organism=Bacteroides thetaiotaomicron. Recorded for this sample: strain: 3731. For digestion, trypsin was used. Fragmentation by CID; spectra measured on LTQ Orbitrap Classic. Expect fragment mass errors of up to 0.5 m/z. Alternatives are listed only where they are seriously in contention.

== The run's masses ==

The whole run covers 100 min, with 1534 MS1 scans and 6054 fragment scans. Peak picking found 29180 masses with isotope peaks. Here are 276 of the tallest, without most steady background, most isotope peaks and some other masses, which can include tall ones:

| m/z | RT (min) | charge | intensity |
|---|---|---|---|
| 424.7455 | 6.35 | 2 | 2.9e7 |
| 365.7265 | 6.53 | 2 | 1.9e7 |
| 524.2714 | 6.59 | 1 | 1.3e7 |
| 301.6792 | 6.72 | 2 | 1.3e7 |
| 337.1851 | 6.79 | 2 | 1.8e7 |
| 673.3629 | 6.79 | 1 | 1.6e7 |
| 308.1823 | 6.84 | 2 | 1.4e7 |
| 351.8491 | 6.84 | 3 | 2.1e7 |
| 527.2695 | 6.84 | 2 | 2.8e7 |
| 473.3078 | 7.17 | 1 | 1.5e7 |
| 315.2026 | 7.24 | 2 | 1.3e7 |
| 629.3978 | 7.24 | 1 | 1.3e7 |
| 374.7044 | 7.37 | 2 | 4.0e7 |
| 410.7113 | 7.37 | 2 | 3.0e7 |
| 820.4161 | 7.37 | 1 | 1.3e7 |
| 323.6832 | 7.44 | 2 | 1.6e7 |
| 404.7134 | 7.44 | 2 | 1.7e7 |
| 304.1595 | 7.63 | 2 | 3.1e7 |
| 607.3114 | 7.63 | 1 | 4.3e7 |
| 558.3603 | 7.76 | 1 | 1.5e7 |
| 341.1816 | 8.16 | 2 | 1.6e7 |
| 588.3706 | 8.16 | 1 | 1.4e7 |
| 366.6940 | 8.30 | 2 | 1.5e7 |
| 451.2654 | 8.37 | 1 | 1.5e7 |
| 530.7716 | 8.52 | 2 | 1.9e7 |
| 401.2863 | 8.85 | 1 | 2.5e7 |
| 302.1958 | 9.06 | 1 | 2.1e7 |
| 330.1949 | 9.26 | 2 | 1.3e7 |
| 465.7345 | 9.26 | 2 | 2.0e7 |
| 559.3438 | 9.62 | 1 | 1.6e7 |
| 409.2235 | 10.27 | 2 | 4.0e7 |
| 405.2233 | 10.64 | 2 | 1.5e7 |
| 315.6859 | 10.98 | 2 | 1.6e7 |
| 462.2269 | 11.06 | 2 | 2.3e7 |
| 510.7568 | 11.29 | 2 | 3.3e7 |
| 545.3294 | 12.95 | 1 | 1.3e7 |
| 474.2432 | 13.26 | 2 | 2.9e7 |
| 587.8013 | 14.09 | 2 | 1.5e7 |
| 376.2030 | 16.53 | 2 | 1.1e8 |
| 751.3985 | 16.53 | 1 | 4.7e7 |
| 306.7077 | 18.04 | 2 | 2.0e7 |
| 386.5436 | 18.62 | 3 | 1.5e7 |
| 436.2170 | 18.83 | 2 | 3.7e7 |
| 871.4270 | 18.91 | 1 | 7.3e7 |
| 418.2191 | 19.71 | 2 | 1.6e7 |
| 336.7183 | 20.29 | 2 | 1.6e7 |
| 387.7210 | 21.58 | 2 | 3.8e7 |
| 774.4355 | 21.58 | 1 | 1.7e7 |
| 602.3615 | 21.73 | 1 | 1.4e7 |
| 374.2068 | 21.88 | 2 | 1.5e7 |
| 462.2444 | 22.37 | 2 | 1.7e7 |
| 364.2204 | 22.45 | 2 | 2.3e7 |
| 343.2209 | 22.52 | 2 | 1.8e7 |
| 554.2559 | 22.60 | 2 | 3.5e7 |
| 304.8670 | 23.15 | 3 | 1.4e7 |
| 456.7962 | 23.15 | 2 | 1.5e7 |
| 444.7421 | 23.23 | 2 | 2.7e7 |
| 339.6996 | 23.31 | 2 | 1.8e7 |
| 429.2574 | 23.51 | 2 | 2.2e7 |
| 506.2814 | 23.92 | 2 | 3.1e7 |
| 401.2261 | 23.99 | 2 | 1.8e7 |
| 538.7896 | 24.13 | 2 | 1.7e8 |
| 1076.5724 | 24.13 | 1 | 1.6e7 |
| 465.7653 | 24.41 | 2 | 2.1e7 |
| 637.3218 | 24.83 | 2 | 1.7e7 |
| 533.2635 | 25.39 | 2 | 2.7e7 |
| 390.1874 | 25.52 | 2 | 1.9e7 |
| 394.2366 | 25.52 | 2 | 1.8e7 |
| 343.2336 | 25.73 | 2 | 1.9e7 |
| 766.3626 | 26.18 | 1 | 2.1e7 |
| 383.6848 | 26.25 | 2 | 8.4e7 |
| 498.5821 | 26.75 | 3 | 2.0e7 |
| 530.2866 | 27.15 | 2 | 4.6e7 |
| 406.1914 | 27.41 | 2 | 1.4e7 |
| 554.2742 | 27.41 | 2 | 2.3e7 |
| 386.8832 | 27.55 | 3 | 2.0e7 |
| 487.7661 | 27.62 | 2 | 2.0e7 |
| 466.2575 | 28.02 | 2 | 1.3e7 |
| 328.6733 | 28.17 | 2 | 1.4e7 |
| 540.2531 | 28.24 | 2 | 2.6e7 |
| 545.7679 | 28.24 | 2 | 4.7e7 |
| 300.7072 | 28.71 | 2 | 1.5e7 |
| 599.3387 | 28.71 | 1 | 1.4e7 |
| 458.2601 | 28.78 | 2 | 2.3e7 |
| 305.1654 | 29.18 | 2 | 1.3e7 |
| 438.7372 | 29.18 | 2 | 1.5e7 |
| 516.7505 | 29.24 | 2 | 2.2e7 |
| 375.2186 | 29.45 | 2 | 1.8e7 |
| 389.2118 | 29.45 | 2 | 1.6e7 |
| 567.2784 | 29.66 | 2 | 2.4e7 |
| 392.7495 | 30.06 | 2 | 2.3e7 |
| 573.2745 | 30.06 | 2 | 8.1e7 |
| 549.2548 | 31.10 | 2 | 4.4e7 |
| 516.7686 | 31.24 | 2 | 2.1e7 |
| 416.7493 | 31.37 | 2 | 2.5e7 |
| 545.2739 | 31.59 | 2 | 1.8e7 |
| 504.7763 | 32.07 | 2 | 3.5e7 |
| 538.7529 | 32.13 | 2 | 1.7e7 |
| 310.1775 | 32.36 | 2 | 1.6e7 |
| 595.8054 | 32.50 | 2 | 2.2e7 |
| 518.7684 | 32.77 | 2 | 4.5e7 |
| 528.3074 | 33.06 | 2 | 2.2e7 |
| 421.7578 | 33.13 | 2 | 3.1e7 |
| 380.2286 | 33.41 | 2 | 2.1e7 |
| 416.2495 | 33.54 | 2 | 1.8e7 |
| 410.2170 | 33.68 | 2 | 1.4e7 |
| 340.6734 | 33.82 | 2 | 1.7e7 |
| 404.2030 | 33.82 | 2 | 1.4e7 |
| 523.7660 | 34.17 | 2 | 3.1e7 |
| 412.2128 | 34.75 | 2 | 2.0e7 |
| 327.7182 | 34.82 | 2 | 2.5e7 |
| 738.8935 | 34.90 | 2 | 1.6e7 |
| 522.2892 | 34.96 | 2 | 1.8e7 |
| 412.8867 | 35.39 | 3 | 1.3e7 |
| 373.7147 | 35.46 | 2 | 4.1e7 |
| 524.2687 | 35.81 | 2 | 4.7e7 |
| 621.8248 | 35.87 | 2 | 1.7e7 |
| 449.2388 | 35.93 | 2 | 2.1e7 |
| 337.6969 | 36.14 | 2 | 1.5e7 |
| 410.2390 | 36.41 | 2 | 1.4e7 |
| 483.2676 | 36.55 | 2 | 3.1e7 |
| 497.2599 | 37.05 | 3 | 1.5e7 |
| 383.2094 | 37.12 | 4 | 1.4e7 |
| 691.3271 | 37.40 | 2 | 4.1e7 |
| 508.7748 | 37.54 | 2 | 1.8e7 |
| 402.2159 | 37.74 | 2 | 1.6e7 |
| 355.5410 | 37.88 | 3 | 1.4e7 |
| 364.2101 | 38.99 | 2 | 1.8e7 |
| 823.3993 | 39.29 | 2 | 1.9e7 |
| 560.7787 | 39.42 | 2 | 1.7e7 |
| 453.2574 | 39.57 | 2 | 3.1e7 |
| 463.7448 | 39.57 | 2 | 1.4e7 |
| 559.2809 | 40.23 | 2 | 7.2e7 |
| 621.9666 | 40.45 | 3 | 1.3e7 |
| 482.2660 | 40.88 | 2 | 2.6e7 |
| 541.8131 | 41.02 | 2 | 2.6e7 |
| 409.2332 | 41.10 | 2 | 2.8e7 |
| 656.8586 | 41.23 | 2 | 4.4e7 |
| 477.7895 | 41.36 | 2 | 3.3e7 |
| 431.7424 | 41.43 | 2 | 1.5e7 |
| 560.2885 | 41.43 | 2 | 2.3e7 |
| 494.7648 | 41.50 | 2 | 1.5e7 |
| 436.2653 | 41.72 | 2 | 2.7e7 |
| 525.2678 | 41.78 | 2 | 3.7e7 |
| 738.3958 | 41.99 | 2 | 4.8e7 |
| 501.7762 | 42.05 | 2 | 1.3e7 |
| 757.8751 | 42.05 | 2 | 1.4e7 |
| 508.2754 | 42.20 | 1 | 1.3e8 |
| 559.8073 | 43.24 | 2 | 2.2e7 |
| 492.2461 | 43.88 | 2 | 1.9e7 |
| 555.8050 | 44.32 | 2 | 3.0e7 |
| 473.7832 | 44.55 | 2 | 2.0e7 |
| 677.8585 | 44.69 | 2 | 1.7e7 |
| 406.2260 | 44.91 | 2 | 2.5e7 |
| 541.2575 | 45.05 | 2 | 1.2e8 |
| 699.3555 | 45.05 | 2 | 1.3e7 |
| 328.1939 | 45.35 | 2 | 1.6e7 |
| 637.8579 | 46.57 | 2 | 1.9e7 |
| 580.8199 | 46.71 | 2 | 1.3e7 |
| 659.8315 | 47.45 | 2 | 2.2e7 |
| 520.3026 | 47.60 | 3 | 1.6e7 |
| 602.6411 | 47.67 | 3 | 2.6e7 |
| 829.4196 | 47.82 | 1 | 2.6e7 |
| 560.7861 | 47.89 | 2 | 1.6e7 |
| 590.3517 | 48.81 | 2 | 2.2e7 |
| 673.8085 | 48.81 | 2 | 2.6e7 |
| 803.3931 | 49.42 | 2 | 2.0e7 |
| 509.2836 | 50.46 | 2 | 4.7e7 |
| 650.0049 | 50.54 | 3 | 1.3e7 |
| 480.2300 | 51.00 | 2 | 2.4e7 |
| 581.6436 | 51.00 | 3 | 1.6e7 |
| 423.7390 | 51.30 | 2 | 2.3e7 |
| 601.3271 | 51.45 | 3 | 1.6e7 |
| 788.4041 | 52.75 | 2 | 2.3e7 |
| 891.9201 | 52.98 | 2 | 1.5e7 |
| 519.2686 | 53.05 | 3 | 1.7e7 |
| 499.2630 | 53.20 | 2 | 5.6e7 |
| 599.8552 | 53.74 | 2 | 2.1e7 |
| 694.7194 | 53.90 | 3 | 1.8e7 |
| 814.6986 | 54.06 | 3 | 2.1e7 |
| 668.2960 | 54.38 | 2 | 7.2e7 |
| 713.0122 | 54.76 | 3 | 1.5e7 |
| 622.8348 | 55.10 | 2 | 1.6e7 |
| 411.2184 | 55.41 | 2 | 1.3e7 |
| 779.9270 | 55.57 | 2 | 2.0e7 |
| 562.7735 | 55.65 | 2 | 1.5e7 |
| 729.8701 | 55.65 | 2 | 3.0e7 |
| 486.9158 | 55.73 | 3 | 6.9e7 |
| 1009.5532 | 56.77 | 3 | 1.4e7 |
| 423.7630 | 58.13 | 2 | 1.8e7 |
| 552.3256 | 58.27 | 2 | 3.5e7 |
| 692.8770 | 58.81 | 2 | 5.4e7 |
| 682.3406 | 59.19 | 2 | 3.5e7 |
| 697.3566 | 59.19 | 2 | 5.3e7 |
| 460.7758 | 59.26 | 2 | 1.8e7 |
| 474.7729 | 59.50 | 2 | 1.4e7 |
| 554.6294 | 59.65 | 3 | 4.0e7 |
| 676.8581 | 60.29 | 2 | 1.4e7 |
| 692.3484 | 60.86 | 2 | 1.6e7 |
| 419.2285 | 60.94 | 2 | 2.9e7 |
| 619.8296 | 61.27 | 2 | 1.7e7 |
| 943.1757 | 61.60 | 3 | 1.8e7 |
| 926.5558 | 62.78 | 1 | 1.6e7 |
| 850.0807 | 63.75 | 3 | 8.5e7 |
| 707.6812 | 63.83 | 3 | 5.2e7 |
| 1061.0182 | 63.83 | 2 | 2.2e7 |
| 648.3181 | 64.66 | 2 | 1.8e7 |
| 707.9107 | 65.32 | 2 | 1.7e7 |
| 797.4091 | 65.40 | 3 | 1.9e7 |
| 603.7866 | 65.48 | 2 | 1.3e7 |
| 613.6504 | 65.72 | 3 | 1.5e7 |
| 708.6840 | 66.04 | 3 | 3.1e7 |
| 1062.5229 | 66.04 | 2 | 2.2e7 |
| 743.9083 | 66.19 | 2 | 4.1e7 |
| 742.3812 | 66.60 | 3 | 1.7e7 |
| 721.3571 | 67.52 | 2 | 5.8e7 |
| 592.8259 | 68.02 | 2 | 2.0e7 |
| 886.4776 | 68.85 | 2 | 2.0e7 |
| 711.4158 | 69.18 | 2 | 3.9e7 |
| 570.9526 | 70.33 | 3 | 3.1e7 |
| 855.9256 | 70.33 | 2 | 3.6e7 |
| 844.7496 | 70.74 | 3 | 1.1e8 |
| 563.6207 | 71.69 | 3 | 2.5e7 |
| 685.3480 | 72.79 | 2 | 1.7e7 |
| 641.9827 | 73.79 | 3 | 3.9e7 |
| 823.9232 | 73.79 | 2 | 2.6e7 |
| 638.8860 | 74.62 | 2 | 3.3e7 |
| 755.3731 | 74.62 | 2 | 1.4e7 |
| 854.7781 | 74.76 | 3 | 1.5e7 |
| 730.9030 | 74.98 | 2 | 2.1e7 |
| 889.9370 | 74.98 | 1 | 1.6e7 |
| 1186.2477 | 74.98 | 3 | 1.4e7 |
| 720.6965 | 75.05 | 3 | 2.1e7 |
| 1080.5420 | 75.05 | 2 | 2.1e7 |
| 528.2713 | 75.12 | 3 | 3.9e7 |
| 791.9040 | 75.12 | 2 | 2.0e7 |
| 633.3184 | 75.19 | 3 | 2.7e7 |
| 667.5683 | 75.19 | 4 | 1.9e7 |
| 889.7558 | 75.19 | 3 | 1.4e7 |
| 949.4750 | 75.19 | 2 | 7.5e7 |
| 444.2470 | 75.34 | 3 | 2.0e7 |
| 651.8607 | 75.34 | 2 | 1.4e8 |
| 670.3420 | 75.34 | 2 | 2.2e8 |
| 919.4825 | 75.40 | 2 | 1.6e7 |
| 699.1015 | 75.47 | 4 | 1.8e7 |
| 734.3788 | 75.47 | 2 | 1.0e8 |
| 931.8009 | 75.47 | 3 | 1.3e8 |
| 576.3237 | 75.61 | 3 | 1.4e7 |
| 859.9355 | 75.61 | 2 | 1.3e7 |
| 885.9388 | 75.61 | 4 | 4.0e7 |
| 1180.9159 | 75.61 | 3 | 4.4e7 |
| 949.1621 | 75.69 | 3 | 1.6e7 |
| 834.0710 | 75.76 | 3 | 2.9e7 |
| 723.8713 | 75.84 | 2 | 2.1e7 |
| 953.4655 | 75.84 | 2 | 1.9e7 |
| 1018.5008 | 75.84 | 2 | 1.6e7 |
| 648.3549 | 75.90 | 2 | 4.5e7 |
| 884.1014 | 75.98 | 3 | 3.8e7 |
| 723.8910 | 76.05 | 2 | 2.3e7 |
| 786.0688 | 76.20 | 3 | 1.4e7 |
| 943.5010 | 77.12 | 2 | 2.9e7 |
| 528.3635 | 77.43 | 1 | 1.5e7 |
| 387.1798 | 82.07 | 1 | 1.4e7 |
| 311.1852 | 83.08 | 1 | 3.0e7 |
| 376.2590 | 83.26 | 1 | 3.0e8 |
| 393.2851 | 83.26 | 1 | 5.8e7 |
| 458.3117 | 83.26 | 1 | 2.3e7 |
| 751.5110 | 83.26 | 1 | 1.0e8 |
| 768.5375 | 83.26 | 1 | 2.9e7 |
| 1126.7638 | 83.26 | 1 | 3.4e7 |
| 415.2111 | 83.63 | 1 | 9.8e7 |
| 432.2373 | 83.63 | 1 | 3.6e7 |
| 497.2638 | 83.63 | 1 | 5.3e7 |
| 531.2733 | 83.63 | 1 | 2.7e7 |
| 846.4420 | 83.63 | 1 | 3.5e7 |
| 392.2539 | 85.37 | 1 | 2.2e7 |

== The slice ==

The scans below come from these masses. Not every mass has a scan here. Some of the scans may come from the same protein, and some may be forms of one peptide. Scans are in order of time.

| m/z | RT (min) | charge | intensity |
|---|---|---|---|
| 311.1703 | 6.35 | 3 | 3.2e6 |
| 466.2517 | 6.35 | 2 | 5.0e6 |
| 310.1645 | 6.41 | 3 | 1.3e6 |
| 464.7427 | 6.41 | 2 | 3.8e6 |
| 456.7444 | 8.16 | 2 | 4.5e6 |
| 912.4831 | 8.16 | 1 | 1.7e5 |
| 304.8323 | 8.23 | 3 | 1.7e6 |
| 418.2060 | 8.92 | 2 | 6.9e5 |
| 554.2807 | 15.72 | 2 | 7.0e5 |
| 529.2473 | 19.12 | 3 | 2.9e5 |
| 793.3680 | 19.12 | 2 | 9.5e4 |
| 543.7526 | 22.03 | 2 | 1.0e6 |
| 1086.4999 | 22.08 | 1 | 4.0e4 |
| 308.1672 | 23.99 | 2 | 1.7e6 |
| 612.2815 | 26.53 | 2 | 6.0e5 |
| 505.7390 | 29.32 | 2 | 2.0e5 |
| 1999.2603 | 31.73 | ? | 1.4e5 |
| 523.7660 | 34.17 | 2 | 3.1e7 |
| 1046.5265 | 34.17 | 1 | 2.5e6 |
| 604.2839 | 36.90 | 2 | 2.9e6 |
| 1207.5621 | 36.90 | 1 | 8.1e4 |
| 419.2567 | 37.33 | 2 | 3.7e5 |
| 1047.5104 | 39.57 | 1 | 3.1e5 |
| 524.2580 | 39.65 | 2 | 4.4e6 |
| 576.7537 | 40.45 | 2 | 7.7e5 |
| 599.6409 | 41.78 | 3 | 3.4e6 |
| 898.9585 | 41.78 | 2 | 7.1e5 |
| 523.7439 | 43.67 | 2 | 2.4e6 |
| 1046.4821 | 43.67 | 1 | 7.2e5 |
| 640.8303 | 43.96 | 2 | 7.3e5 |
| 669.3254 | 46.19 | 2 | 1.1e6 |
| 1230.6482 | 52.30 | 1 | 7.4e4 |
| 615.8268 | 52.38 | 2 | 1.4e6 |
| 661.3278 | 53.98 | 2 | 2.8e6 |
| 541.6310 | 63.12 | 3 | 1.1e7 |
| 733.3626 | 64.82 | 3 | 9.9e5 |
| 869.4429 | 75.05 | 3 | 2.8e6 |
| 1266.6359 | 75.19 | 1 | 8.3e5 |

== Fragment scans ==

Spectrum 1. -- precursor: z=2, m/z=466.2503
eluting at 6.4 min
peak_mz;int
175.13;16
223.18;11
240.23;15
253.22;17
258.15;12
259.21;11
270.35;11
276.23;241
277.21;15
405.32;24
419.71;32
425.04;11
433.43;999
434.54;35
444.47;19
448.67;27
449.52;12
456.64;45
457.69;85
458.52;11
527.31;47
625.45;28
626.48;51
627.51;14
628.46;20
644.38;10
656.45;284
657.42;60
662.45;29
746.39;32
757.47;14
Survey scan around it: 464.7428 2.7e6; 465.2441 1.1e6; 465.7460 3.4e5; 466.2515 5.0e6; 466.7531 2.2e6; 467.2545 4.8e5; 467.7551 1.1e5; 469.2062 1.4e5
Best candidate: IRQEETR, 0.98
Annotated peaks: 276.23 y2+ | 405.32 y3+ | 662.45 y5+ | 527.31 b4+ | 656.45 b5+ | 757.47 b6+ | 657.42 b5+ isotope

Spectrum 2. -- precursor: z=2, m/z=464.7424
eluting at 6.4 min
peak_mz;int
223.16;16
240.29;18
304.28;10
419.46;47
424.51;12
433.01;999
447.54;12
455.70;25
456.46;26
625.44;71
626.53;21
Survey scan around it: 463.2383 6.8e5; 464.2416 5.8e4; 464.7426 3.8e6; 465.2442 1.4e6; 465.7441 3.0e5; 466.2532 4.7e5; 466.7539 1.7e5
Best candidate: M(ox)RPAPQGR, 0.60
Annotated peaks: 625.44 y6+ | 455.70 p-H2O++ | 626.53 y6+ isotope

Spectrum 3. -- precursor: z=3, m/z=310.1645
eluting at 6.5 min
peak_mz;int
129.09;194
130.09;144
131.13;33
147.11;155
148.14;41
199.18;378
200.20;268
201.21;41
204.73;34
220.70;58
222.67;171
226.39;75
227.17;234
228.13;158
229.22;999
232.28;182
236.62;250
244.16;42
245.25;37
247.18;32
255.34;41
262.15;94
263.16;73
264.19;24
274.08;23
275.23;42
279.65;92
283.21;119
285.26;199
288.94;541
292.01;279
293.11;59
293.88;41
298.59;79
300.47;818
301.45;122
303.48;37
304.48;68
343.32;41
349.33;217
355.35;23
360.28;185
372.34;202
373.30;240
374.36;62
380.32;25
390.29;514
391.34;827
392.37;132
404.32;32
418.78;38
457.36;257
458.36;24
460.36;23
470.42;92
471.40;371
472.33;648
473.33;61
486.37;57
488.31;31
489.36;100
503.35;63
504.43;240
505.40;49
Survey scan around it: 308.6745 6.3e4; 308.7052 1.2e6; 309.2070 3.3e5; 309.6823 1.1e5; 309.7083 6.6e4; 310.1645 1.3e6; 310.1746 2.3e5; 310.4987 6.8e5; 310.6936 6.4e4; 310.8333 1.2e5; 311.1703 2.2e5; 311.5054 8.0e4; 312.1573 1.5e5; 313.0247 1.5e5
Best candidate: M(ox)RPAPQGR, 0.98
Annotated peaks: 232.28 y2+ | 360.28 y3+ | 457.36 y4+ | 229.22 y4++ | 391.34 y7++ | 472.33 b4+ | 236.62 b4++ | 285.26 b5++ | 349.33 b6++ | 373.30 a3+ | 458.36 y4+ isotope | 473.33 b4+ isotope

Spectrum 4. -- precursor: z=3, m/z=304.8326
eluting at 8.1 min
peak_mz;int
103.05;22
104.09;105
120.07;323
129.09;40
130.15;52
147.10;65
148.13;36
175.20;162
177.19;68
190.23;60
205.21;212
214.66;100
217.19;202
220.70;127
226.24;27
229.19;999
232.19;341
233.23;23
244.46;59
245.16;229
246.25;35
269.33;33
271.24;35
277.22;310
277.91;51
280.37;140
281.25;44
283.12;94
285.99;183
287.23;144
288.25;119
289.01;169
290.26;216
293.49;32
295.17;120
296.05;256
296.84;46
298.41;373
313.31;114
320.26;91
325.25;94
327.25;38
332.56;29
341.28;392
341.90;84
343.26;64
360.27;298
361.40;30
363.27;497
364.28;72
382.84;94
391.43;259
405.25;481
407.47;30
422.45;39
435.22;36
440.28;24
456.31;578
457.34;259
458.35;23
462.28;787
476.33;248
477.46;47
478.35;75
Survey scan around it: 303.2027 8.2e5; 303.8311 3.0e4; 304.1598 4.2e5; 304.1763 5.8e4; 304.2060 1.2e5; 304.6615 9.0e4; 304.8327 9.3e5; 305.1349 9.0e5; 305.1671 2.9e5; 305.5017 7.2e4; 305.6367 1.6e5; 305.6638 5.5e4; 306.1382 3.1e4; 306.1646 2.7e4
Relative to scan 3, this peptide measures about 16.00 Da lighter. The peaks in common include that scan's y2+, y3+ and y7++. Moved by the same mass, divided by the ion's charge: scan 3's b4+ to 456.31, b5++ to 277.22, b6++ to 341.28.
Best candidate: MRPAPQGR, 0.99
Annotated peaks: 175.20 y1+ | 232.19 y2+ | 360.27 y3+ | 313.31 y6++ | 391.43 y7++ | 456.31 b4+ | 277.22 b5++ | 341.28 b6++ | 343.26 y3-NH3+ | 104.09 immonium M | 361.40 y3+ isotope

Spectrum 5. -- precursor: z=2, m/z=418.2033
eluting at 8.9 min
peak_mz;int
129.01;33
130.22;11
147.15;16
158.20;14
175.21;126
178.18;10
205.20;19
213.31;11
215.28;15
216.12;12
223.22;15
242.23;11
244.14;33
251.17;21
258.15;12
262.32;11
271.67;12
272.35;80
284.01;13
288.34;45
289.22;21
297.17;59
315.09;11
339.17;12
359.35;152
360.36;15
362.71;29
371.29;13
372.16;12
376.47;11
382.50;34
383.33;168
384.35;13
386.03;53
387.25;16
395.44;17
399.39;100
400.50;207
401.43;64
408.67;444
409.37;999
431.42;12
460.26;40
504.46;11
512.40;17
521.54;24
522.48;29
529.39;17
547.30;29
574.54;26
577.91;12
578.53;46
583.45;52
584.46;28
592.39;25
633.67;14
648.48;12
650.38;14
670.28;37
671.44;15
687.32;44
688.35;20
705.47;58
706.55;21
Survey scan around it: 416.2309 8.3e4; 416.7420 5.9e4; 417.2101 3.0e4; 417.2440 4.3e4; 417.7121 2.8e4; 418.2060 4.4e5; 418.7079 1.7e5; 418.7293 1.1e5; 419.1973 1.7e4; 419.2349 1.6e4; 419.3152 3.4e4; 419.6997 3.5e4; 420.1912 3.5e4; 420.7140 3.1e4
Best candidate: QGQYSPR, 0.90
Annotated peaks: 175.21 y1+ | 272.35 y2+ | 359.35 y3+ | 522.48 y4+ | 297.17 b3-NH3+ | 460.26 b4-NH3+ | 547.30 b5-NH3+ | 409.37 p-H2O++ | 360.36 y3+ isotope

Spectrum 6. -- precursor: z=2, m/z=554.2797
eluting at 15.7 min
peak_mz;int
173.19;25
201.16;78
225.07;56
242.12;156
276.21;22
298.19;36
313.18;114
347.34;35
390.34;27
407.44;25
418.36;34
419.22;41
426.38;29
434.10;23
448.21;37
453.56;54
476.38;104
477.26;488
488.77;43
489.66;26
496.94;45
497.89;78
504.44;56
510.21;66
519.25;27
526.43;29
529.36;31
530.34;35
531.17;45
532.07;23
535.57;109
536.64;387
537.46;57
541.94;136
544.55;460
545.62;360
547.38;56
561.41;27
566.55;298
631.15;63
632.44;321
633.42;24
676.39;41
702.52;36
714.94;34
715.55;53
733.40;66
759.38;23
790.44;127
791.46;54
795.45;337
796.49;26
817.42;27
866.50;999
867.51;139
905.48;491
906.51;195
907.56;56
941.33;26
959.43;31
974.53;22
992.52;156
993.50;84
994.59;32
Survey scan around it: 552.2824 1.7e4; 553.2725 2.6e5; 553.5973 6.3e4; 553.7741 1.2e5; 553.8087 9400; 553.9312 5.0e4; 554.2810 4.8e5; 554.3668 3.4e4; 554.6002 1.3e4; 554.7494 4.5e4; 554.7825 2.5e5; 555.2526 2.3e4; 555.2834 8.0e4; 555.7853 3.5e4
Best candidate: IQAYAGNNTR, 0.99
Annotated peaks: 276.21 y2+ | 390.34 y3+ | 504.44 y4+ | 561.41 y5+ | 632.44 y6+ | 795.45 y7+ | 866.50 y8+ | 242.12 b2+ | 313.18 b3+ | 476.38 b4+ | 547.38 b5+ | 225.07 b2-NH3+ | 529.36 b5-H2O+ | 530.34 b5-NH3+ | 633.42 y6+ isotope | 796.49 y7+ isotope | 867.51 y8+ isotope

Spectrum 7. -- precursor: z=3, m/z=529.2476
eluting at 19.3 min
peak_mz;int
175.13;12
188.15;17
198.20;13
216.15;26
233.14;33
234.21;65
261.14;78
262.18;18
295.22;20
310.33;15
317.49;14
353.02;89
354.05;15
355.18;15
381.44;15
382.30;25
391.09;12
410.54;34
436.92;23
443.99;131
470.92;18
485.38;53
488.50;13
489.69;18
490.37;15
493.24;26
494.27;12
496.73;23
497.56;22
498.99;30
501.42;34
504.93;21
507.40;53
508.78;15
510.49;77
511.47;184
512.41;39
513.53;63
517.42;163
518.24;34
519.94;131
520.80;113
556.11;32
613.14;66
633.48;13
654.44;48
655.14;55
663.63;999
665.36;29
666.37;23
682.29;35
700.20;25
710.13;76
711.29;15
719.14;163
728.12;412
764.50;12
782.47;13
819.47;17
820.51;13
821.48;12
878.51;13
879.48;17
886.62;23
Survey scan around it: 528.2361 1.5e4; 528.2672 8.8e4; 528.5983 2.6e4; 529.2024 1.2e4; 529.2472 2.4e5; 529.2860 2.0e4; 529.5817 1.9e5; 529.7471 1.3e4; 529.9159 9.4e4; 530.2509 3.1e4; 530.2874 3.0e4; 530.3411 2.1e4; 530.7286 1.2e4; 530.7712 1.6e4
Best candidate: METNSHPEAAASNVK, 0.99
Annotated peaks: 295.22 y6++ | 886.62 y9+ | 443.99 y9++ | 663.63 y13++ | 728.12 y14++ | 261.14 b2+ | 700.20 b6+ | 719.14 y14-H2O++ | 682.29 b6-H2O+ | 233.14 a2+

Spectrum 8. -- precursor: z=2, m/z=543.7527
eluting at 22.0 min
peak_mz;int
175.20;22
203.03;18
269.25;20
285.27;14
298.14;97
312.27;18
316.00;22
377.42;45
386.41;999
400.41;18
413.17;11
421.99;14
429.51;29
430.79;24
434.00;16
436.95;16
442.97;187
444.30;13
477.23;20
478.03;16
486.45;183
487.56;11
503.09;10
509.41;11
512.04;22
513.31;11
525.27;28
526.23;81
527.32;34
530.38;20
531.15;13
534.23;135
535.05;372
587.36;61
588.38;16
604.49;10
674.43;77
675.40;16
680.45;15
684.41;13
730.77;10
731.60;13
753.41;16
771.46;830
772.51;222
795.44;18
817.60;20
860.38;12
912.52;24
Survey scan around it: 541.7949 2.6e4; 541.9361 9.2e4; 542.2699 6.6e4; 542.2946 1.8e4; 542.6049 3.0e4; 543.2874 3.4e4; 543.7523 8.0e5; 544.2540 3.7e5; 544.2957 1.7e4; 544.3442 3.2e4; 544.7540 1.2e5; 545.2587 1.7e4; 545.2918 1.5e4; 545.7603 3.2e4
Best candidate: DSLPSGSMHR, 0.99
Annotated peaks: 530.38 y4+ | 587.36 y5+ | 674.43 y6+ | 771.46 y7+ | 386.41 y7++ | 442.97 y8++ | 486.45 y9++ | 912.52 b9+ | 377.42 y7-H2O++ | 298.14 b3-H2O+ | 535.05 p-H2O++ | 588.38 y5+ isotope | 675.40 y6+ isotope | 772.51 y7+ isotope

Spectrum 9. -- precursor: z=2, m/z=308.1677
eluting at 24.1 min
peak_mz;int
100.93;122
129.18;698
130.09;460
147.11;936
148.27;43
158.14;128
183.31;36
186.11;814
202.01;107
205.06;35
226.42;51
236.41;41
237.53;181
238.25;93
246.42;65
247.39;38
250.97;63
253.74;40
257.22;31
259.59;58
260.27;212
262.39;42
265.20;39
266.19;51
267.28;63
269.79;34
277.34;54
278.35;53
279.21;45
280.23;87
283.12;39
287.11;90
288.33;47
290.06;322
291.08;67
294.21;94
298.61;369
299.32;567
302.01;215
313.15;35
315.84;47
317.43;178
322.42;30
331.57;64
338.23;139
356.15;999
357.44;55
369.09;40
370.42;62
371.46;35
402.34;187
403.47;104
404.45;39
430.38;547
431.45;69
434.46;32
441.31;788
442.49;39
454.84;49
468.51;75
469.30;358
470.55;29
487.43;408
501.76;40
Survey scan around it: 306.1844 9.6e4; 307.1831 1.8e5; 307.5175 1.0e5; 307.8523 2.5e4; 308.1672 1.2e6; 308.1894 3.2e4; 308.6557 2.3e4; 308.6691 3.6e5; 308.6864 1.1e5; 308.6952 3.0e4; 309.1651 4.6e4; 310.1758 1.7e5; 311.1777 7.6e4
Best candidate: no confident match

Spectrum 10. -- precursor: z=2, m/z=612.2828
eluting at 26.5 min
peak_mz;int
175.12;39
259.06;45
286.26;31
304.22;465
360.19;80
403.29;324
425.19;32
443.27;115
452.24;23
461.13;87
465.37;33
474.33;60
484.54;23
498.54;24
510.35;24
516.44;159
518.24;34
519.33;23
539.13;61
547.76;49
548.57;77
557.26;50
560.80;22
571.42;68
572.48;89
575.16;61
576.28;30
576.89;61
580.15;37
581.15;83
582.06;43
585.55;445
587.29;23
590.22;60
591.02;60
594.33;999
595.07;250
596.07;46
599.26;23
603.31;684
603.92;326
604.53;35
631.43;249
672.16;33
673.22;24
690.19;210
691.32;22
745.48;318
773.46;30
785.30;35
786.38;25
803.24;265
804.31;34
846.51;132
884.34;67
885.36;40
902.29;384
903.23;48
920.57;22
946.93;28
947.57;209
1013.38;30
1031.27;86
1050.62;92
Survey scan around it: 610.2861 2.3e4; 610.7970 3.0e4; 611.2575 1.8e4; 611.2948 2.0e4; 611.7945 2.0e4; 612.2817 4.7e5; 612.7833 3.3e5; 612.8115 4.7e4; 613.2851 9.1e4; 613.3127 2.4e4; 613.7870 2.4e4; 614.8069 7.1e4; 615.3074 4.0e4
Best candidate: EM(ox)TTNDLVER, 0.99
Annotated peaks: 175.12 y1+ | 304.22 y2+ | 403.29 y3+ | 516.44 y4+ | 631.43 y5+ | 745.48 y6+ | 846.51 y7+ | 947.57 y8+ | 474.33 y8++ | 920.57 b8+ | 286.26 y2-H2O+ | 259.06 b2-H2O+ | 360.19 b3-H2O+ | 461.13 b4-H2O+ | 690.19 b6-H2O+ | 603.31 p-H2O++

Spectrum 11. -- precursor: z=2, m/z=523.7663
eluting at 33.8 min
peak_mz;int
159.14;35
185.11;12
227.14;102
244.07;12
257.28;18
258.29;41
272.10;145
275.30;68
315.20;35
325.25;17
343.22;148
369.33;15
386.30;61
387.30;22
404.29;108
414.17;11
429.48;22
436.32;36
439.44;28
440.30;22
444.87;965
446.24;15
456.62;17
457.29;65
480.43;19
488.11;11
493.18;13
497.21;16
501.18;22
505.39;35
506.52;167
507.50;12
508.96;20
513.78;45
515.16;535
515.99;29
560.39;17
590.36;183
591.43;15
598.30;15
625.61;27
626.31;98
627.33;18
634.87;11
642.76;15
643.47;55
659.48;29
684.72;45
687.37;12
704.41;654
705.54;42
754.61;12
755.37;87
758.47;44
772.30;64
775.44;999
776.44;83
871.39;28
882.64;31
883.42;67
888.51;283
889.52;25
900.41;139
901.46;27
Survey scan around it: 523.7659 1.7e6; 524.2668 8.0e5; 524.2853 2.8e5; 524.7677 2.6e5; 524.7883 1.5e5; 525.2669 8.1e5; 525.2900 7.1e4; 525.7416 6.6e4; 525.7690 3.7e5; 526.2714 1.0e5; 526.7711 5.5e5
Best candidate: SAIANWEQK, 0.99
Annotated peaks: 275.30 y2+ | 404.29 y3+ | 590.36 y4+ | 704.41 y5+ | 775.44 y6+ | 888.51 y7+ | 444.87 y7++ | 272.10 b3+ | 343.22 b4+ | 457.29 b5+ | 643.47 b6+ | 772.30 b7+ | 900.41 b8+ | 258.29 y2-NH3+ | 386.30 y3-H2O+ | 758.47 y6-NH3+ | 871.39 y7-NH3+ | 626.31 b6-NH3+ | 755.37 b7-NH3+ | 883.42 b8-NH3+ | 515.16 p-H2O++ | 591.43 y4+ isotope | 627.33 b6-NH3+ isotope | 705.54 y5+ isotope | 776.44 y6+ isotope | 889.52 y7+ isotope | 901.46 b8+ isotope

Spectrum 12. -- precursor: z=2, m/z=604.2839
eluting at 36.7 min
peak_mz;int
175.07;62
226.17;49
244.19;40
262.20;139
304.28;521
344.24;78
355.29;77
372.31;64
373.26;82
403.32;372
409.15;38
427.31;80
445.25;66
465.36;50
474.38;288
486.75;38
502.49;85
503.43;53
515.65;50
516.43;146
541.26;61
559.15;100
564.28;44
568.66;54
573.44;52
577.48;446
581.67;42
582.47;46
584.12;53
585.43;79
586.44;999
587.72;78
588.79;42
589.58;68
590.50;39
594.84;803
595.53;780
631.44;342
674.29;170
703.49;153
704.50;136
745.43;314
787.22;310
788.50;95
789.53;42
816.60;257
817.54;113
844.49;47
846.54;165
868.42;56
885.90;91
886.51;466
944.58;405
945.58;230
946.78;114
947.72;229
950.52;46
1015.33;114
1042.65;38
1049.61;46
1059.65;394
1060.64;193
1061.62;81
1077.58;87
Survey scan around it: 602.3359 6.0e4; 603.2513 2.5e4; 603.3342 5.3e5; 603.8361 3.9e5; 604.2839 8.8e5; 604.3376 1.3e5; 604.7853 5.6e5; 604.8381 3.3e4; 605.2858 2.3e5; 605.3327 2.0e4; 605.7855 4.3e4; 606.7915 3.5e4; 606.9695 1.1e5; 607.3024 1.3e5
Against scan 10, the neutral mass is about 16.00 Da lighter. Recurring here: that scan's y2+, y3+, y4+, y5+, y6+, y7+, y8+ and y8++.
Best candidate: EMTTNDLVER, 0.99
Annotated peaks: 175.07 y1+ | 304.28 y2+ | 403.32 y3+ | 516.43 y4+ | 631.44 y5+ | 745.43 y6+ | 373.26 y6++ | 846.54 y7+ | 947.72 y8+ | 474.38 y8++ | 577.48 b5+ | 465.36 y8-H2O++ | 244.19 b2-NH3+ | 344.24 b3-H2O+ | 445.25 b4-H2O+ | 674.29 b6-H2O+ | 788.50 b7-NH3+ | 886.51 b8-H2O+ | 594.84 p-H2O++ | 789.53 b7-NH3+ isotope

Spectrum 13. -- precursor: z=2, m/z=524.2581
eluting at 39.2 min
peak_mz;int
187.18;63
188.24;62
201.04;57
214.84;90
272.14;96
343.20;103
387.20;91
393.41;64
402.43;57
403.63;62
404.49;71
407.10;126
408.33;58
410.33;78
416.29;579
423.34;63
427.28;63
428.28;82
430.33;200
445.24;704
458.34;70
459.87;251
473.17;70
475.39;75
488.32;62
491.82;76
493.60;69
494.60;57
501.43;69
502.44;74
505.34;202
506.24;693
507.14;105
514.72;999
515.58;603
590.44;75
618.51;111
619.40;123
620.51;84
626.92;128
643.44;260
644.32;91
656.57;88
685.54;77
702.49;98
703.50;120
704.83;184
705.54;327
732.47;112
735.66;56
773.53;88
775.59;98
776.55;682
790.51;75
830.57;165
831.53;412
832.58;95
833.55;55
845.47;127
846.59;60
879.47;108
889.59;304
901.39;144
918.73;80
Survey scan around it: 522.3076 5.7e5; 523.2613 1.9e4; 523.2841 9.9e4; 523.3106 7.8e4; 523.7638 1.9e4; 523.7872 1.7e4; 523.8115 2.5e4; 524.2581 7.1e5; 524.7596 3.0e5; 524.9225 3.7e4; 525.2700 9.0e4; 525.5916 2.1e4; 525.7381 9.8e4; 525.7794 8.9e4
Compared with scan 11, the neutral mass is about 0.98 Da heavier. Recurring here: scan 11's b3+, b4+, y3+, y4+ and y7++.
Best candidate: SAIAN(deam)WEQK, 0.98
Annotated peaks: 404.49 y3+ | 590.44 y4+ | 705.54 y5+ | 776.55 y6+ | 889.59 y7+ | 445.24 y7++ | 272.14 b3+ | 343.20 b4+ | 458.34 b5+ | 773.53 b7+ | 901.39 b8+

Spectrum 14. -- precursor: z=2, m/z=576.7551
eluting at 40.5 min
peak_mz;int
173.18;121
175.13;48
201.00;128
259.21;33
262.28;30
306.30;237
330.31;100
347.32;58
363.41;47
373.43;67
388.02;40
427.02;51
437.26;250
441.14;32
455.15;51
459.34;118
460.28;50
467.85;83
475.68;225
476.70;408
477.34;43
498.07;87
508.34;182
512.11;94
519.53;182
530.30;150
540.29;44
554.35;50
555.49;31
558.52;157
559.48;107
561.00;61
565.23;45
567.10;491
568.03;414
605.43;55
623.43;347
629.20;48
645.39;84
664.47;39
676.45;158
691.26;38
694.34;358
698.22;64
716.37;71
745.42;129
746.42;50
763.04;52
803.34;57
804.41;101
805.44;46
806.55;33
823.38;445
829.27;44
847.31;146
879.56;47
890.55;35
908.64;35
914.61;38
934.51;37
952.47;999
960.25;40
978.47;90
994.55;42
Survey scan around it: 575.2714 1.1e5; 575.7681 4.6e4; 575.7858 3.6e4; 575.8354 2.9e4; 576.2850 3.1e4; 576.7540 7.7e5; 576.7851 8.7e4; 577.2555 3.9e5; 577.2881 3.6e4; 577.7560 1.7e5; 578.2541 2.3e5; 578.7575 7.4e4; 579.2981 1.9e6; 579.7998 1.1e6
Best candidate: SIEEADAMMR, 0.99
Annotated peaks: 175.13 y1+ | 306.30 y2+ | 437.26 y3+ | 508.34 y4+ | 623.43 y5+ | 694.34 y6+ | 823.38 y7+ | 952.47 y8+ | 476.70 y8++ | 330.31 b3+ | 459.34 b4+ | 530.30 b5+ | 645.39 b6+ | 716.37 b7+ | 847.31 b8+ | 978.47 b9+ | 676.45 y6-H2O+ | 934.51 y8-H2O+ | 467.85 y8-H2O++ | 173.18 a2+ | 460.28 b4+ isotope

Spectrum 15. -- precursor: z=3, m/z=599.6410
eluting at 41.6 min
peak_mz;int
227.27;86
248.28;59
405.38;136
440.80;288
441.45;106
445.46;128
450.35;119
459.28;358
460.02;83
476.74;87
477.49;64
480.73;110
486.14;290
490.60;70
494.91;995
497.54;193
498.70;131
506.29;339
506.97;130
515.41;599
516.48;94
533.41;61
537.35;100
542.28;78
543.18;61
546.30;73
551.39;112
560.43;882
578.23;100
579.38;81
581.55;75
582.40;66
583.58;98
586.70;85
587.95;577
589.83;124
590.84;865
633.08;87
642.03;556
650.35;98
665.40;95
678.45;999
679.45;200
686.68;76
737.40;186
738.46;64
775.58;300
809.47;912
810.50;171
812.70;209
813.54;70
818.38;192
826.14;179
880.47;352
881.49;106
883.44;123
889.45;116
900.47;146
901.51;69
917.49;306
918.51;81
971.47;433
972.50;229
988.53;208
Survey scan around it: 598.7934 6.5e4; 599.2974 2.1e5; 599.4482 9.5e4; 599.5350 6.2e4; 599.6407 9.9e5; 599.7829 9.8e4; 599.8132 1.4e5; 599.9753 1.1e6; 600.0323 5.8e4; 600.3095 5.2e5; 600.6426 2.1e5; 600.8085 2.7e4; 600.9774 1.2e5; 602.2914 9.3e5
Best candidate: ATTDKTEAVAMYPGITK, 0.99
Annotated peaks: 248.28 y2+ | 515.41 y5+ | 678.45 y6+ | 809.47 y7+ | 405.38 y7++ | 880.47 y8+ | 440.80 y8++ | 490.60 y9++ | 542.28 y15+++ | 818.38 b8+ | 917.49 b9+ | 459.28 b9++ | 988.53 b10+ | 494.91 b10++ | 560.43 b11++ | 642.03 b12++ | 775.58 b15++ | 826.14 b16++ | 581.55 y11-H2O++ | 450.35 b9-H2O++ | 551.39 b11-H2O++ | 516.48 y5+ isotope | 679.45 y6+ isotope | 810.50 y7+ isotope | 881.49 y8+ isotope | 918.51 b9+ isotope

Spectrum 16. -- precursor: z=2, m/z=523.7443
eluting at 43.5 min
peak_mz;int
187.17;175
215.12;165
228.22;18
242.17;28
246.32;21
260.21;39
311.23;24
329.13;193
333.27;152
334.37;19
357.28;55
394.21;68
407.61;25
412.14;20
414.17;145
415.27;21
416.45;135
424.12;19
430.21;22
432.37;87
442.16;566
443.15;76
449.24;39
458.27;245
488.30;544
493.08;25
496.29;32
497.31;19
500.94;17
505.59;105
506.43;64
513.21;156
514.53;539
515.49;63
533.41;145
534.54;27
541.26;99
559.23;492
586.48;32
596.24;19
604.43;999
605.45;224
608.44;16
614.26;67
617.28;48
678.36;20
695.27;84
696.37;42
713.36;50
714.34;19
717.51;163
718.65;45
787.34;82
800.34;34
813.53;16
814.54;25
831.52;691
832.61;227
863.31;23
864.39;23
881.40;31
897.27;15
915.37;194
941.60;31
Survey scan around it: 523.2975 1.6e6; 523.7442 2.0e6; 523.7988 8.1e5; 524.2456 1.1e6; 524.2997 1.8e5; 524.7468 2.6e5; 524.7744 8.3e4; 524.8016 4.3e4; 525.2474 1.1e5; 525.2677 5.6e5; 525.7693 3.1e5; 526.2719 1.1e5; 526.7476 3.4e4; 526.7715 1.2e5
Best candidate: EQATEPMQI, 0.98
Annotated peaks: 260.21 y2+ | 488.30 y4+ | 617.28 y5+ | 329.13 b3+ | 430.21 b4+ | 559.23 b5+ | 787.34 b7+ | 915.37 b8+ | 242.17 y2-H2O+ | 311.23 b3-H2O+ | 412.14 b4-H2O+ | 541.26 b5-H2O+ | 514.53 p-H2O++

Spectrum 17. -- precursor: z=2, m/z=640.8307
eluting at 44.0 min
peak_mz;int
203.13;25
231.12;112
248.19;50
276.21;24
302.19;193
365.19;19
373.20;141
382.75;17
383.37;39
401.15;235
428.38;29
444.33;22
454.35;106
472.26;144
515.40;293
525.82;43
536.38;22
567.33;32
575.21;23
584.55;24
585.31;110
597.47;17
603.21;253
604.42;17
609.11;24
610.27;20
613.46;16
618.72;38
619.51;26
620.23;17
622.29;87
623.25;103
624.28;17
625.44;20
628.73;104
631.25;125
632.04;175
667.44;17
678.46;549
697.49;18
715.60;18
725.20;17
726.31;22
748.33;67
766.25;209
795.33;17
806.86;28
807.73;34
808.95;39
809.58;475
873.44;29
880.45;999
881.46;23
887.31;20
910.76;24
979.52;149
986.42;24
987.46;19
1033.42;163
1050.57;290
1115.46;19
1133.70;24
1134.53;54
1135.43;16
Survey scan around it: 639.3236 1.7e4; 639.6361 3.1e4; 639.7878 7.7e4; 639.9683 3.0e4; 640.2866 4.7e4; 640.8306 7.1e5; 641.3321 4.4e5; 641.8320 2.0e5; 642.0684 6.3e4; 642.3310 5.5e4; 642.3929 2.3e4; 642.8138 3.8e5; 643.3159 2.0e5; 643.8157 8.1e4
Relative to scan 15, this peptide measures about 516.25 Da lighter. The peaks in common include scan 15's y2+, y5+, y6+, y7+ and y8+. Shifted by that mass: that scan's b8+ to 302.19 (b3+ here), b9+ to 401.15 (b4+ here), b10+ to 472.26 (b5+ here).
Best candidate: TEAVAMYPGITK, 0.99
Annotated peaks: 248.19 y2+ | 515.40 y5+ | 678.46 y6+ | 809.58 y7+ | 880.45 y8+ | 979.52 y9+ | 1050.57 y10+ | 525.82 y10++ | 231.12 b2+ | 302.19 b3+ | 401.15 b4+ | 472.26 b5+ | 603.21 b6+ | 766.25 b7+ | 1033.42 b10+ | 1134.53 b11+ | 383.37 b4-H2O+ | 454.35 b5-H2O+ | 585.31 b6-H2O+ | 748.33 b7-H2O+ | 203.13 a2+ | 373.20 a4+ | 444.33 a5+ | 575.21 a6+ | 632.04 p-H2O++ | 881.46 y8+ isotope | 1135.43 b11+ isotope

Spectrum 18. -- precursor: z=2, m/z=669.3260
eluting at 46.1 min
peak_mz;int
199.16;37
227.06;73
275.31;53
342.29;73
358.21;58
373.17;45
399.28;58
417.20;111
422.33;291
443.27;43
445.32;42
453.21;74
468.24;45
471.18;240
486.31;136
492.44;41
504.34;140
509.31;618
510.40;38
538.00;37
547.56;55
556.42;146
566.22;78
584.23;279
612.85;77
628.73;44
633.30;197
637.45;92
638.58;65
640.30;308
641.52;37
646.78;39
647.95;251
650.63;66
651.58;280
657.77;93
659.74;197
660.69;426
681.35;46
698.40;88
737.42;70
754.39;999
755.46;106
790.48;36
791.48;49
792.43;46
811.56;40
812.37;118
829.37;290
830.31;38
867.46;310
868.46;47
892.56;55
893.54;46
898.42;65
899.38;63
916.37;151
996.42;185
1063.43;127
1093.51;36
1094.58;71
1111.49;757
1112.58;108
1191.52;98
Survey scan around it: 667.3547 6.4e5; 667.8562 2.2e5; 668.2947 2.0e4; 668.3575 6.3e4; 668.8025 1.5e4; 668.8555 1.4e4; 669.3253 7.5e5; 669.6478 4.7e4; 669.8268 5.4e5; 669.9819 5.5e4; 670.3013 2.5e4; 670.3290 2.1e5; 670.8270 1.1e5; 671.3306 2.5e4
Best candidate: ILDEINMSM(ox)QK, 0.99
Annotated peaks: 422.33 y3+ | 509.31 y4+ | 640.30 y5+ | 754.39 y6+ | 867.46 y7+ | 996.42 y8+ | 1111.49 y9+ | 556.42 y9++ | 612.85 y10++ | 227.06 b2+ | 342.29 b3+ | 471.18 b4+ | 584.23 b5+ | 698.40 b6+ | 829.37 b7+ | 916.37 b8+ | 1063.43 b9+ | 1191.52 b10+ | 1093.51 y9-H2O+ | 453.21 b4-H2O+ | 566.22 b5-H2O+ | 681.35 b6-NH3+ | 812.37 b7-NH3+ | 898.42 b8-H2O+ | 199.16 a2+ | 443.27 a4+ | 660.69 p-H2O++ | 510.40 y4+ isotope | 755.46 y6+ isotope | 830.31 b7+ isotope | 868.46 y7+ isotope | 1112.58 y9+ isotope

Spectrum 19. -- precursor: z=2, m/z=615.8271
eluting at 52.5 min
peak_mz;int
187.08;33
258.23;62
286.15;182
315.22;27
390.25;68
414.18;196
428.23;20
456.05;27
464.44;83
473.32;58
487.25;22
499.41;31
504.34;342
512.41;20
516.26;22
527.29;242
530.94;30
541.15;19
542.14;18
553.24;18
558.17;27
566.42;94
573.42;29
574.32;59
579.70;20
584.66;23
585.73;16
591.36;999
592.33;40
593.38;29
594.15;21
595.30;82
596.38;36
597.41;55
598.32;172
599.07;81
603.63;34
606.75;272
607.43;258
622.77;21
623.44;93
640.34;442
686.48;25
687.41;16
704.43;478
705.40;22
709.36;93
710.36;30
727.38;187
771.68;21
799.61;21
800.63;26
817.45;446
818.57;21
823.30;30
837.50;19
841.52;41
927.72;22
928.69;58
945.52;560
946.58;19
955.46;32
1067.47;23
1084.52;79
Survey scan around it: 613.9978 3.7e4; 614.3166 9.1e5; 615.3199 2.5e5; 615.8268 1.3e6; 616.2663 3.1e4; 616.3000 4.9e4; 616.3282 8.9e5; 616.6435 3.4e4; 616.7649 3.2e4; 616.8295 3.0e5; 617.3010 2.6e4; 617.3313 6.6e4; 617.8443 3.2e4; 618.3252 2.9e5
Best candidate: VWQLLSNNEK, 0.99
Annotated peaks: 390.25 y3+ | 504.34 y4+ | 591.36 y5+ | 704.43 y6+ | 817.45 y7+ | 945.52 y8+ | 473.32 y8++ | 566.42 y9++ | 286.15 b2+ | 414.18 b3+ | 527.29 b4+ | 640.34 b5+ | 727.38 b6+ | 841.52 b7+ | 955.46 b8+ | 1084.52 b9+ | 487.25 y4-NH3+ | 574.32 y5-NH3+ | 464.44 y8-H2O++ | 623.44 b5-NH3+ | 709.36 b6-H2O+ | 1067.47 b9-NH3+ | 499.41 a4+ | 606.75 p-H2O++ | 592.33 y5+ isotope | 705.40 y6+ isotope | 818.57 y7+ isotope | 946.58 y8+ isotope

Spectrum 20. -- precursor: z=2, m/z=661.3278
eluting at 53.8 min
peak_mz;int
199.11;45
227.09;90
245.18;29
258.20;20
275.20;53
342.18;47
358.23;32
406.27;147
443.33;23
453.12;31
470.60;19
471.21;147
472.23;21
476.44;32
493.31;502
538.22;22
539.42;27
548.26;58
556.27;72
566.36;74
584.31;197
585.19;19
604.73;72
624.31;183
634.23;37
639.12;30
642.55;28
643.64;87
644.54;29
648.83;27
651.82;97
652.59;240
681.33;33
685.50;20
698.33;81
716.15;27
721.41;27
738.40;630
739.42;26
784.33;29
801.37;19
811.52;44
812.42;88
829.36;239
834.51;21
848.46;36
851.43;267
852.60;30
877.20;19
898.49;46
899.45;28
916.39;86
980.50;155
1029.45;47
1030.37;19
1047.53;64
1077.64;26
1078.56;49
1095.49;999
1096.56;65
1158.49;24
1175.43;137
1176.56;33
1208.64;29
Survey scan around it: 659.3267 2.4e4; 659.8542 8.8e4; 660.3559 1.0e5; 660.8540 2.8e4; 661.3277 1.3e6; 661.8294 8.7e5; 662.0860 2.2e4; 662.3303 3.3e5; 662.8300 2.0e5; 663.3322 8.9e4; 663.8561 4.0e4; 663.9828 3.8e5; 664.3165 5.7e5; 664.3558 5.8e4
Relative to scan 18, the neutral mass is about 16.00 Da lighter. Recurring here: scan 18's b2+, b3+, b4+, b5+, b6+, b7+ and b8+. Shifted by that mass: scan 18's b9+ to 1047.53, b10+ to 1175.43, y3+ to 406.27, y4+ to 493.31, y5+ to 624.31.
Best candidate: ILDEINMSMQK, 0.99
Annotated peaks: 275.20 y2+ | 406.27 y3+ | 493.31 y4+ | 624.31 y5+ | 738.40 y6+ | 851.43 y7+ | 980.50 y8+ | 1095.49 y9+ | 548.26 y9++ | 1208.64 y10+ | 227.09 b2+ | 342.18 b3+ | 471.21 b4+ | 584.31 b5+ | 698.33 b6+ | 829.36 b7+ | 916.39 b8+ | 1047.53 b9+ | 1175.43 b10+ | 258.20 y2-NH3+ | 721.41 y6-NH3+ | 1078.56 y9-NH3+ | 566.36 b5-H2O+ | 681.33 b6-NH3+ | 811.52 b7-H2O+ | 812.42 b7-NH3+ | 898.49 b8-H2O+ | 1029.45 b9-H2O+ | 1158.49 b10-NH3+ | 199.11 a2+ | 443.33 a4+ | 652.59 p-H2O++ | 472.23 b4+ isotope | 585.19 b5+ isotope | 739.42 y6+ isotope | 852.60 y7+ isotope | 1096.56 y9+ isotope | 1176.56 b10+ isotope

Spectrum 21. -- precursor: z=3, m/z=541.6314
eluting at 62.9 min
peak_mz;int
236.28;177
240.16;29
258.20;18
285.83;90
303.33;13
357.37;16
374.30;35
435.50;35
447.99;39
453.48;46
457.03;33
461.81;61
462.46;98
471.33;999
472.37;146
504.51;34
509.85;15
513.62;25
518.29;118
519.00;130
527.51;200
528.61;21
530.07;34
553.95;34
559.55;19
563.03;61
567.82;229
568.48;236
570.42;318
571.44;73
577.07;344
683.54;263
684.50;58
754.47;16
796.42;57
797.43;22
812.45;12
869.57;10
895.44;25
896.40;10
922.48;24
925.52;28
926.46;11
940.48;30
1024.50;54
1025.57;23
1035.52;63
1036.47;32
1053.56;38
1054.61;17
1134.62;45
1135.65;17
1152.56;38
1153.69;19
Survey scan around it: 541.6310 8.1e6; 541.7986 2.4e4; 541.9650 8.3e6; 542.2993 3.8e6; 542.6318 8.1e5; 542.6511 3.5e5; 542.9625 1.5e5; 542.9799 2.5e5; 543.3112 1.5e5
Best candidate: no reliable match

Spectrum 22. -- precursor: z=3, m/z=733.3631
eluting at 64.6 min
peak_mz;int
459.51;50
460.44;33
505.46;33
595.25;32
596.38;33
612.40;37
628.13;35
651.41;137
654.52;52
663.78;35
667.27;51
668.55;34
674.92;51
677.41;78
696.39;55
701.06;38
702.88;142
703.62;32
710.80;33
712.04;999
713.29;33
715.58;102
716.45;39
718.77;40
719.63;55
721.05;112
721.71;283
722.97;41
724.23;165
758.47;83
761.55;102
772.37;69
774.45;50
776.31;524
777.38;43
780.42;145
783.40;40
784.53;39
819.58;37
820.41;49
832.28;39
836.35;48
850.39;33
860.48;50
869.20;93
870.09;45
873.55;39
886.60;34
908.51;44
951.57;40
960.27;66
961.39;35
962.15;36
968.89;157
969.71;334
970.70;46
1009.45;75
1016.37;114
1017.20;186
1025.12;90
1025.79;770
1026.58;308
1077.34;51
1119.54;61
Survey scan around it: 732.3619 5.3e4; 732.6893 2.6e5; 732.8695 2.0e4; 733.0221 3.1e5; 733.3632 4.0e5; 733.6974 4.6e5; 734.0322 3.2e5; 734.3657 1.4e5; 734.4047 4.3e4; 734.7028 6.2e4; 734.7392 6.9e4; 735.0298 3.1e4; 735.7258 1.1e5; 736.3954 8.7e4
Best candidate: unassigned

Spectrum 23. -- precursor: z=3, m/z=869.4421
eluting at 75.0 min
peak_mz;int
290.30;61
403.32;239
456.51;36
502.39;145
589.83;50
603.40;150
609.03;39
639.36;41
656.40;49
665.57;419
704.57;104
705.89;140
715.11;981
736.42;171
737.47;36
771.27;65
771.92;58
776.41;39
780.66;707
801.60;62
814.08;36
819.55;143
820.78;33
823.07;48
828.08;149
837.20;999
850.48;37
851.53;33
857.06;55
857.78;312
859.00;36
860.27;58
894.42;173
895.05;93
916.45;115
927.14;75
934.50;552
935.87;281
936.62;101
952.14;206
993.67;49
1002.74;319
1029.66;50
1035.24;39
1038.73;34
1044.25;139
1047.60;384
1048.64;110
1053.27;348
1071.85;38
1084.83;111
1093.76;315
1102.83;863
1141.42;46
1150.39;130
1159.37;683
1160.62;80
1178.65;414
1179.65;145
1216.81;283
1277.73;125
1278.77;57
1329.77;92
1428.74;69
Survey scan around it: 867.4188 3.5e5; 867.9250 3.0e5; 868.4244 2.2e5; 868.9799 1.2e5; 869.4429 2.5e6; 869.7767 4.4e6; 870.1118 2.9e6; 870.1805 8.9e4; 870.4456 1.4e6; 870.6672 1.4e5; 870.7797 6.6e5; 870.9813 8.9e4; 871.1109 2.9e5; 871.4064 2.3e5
Best candidate: SVGIHLEPGPDGGLVMLDDTTVLDR, 0.99
Annotated peaks: 290.30 y2+ | 403.32 y3+ | 502.39 y4+ | 603.40 y5+ | 704.57 y6+ | 819.55 y7+ | 934.50 y8+ | 1047.60 y9+ | 1178.65 y10+ | 589.83 y10++ | 1277.73 y11+ | 639.36 y11++ | 935.87 y18++ | 736.42 b7+ | 609.03 b13++ | 1329.77 b14+ | 665.57 b14++ | 1428.74 b15+ | 715.11 b15++ | 780.66 b16++ | 837.20 b17++ | 894.42 b18++ | 952.14 b19++ | 1002.74 b20++ | 1053.27 b21++ | 1102.83 b22++ | 1159.37 b23++ | 916.45 y8-H2O+ | 1029.66 y9-H2O+ | 927.14 y18-H2O++ | 656.40 b14-H2O++ | 705.89 b15-H2O++ | 828.08 b17-H2O++ | 993.67 b20-H2O++ | 1044.25 b21-H2O++ | 1093.76 b22-H2O++ | 1150.39 b23-H2O++ | 1216.81 b24++ or b13+ | 737.47 b7+ isotope | 1048.64 y9+ isotope | 1179.65 y10+ isotope | 1278.77 y11+ isotope

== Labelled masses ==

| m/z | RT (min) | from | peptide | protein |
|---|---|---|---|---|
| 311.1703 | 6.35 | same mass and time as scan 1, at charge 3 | IRQEETR | rpsT |
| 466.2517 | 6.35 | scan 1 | IRQEETR | rpsT |
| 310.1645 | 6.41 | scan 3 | M(ox)RPAPQGR | rplV |
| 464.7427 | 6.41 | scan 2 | M(ox)RPAPQGR (uncertain) | rplV, if the peptide is right |
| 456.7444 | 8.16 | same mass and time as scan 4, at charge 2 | MRPAPQGR | rplV |
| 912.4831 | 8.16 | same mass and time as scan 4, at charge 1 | MRPAPQGR | rplV |
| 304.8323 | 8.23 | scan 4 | MRPAPQGR | rplV |
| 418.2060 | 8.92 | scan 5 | QGQYSPR | mbpC |
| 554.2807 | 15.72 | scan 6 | IQAYAGNNTR | Cell division protein (A0A0N7I9H5) |
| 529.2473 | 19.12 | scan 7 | METNSHPEAAASNVK | mbpC |
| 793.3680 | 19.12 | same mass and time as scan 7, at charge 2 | METNSHPEAAASNVK | mbpC |
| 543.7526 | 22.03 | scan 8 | DSLPSGSMHR | DNA-binding protein (A0A0P0F5E1) |
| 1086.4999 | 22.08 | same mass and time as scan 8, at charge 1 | DSLPSGSMHR | DNA-binding protein (A0A0P0F5E1) |
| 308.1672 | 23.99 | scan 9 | unknown | - |
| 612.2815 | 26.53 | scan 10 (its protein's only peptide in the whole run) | EM(ox)TTNDLVER | rpmC (rests on one peptide) |
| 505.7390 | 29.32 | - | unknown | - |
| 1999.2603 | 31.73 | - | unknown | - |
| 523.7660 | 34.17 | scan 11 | SAIANWEQK | rplV |
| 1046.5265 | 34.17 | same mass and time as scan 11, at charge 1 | SAIANWEQK | rplV |
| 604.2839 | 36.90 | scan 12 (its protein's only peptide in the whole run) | EMTTNDLVER | rpmC (rests on one peptide) |
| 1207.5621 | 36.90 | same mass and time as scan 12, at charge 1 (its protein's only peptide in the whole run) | EMTTNDLVER | rpmC (rests on one peptide) |
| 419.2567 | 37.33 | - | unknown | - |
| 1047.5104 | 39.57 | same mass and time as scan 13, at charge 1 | SAIAN(deam)WEQK | rplV |
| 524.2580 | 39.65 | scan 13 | SAIAN(deam)WEQK | rplV |
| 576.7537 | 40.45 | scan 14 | SIEEADAMMR | Cell division protein (A0A0N7I9H5) |
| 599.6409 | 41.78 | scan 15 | ATTDKTEAVAMYPGITK | rpsT |
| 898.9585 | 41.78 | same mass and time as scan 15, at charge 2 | ATTDKTEAVAMYPGITK | rpsT |
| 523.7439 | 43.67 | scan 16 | EQATEPMQI | DNA-binding protein (A0A0P0F5E1) |
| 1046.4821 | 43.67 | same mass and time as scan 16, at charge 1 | EQATEPMQI | DNA-binding protein (A0A0P0F5E1) |
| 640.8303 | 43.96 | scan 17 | TEAVAMYPGITK | rpsT |
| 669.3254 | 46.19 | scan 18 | ILDEINMSM(ox)QK | DNA-binding protein (A0A0P0F5E1) |
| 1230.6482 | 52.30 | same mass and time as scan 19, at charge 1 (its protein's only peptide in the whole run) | VWQLLSNNEK | Winged helix-turn-helix domain-containing protein (A0A0P0EP62) (rests on one peptide) |
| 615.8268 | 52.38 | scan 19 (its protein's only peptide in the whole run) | VWQLLSNNEK | Winged helix-turn-helix domain-containing protein (A0A0P0EP62) (rests on one peptide) |
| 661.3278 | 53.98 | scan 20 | ILDEINMSMQK | DNA-binding protein (A0A0P0F5E1) |
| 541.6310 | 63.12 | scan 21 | unknown | - |
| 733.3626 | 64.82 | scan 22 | unknown | - |
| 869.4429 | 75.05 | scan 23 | SVGIHLEPGPDGGLVMLDDTTVLDR | DNA-binding protein (A0A0P0F5E1) |
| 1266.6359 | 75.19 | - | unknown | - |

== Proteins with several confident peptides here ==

- Scans 1, 15 and 17: 3 peptides of Small ribosomal subunit protein bS20 (rpsT, A0A139KS87). These scans cover residues 11-17 and 37-53 of its 84 residues.
- Scans 3, 4, 11 and 13: 2 peptides of Large ribosomal subunit protein uL22 (rplV, Q8A481). These scans cover residues 70-78 and 104-111 of its 136 residues. Scan 2 may belong here too.
- Scans 5 and 7: 2 peptides of Mobilization protein MbpC (mbpC, A0A139L179). These scans cover residues 1-22 of its 150 residues.
- Scans 6 and 14: 2 peptides of Cell division protein (BatF92_04180, A0A0N7I9H5). These scans cover residues 69-78 and 118-127 of its 149 residues.
- Scans 8, 16, 18, 20 and 23: 4 peptides of DNA-binding protein (BatF92_21130, A0A0P0F5E1). These scans cover residues 14-23, 49-73 and 77-96 of its 96 residues.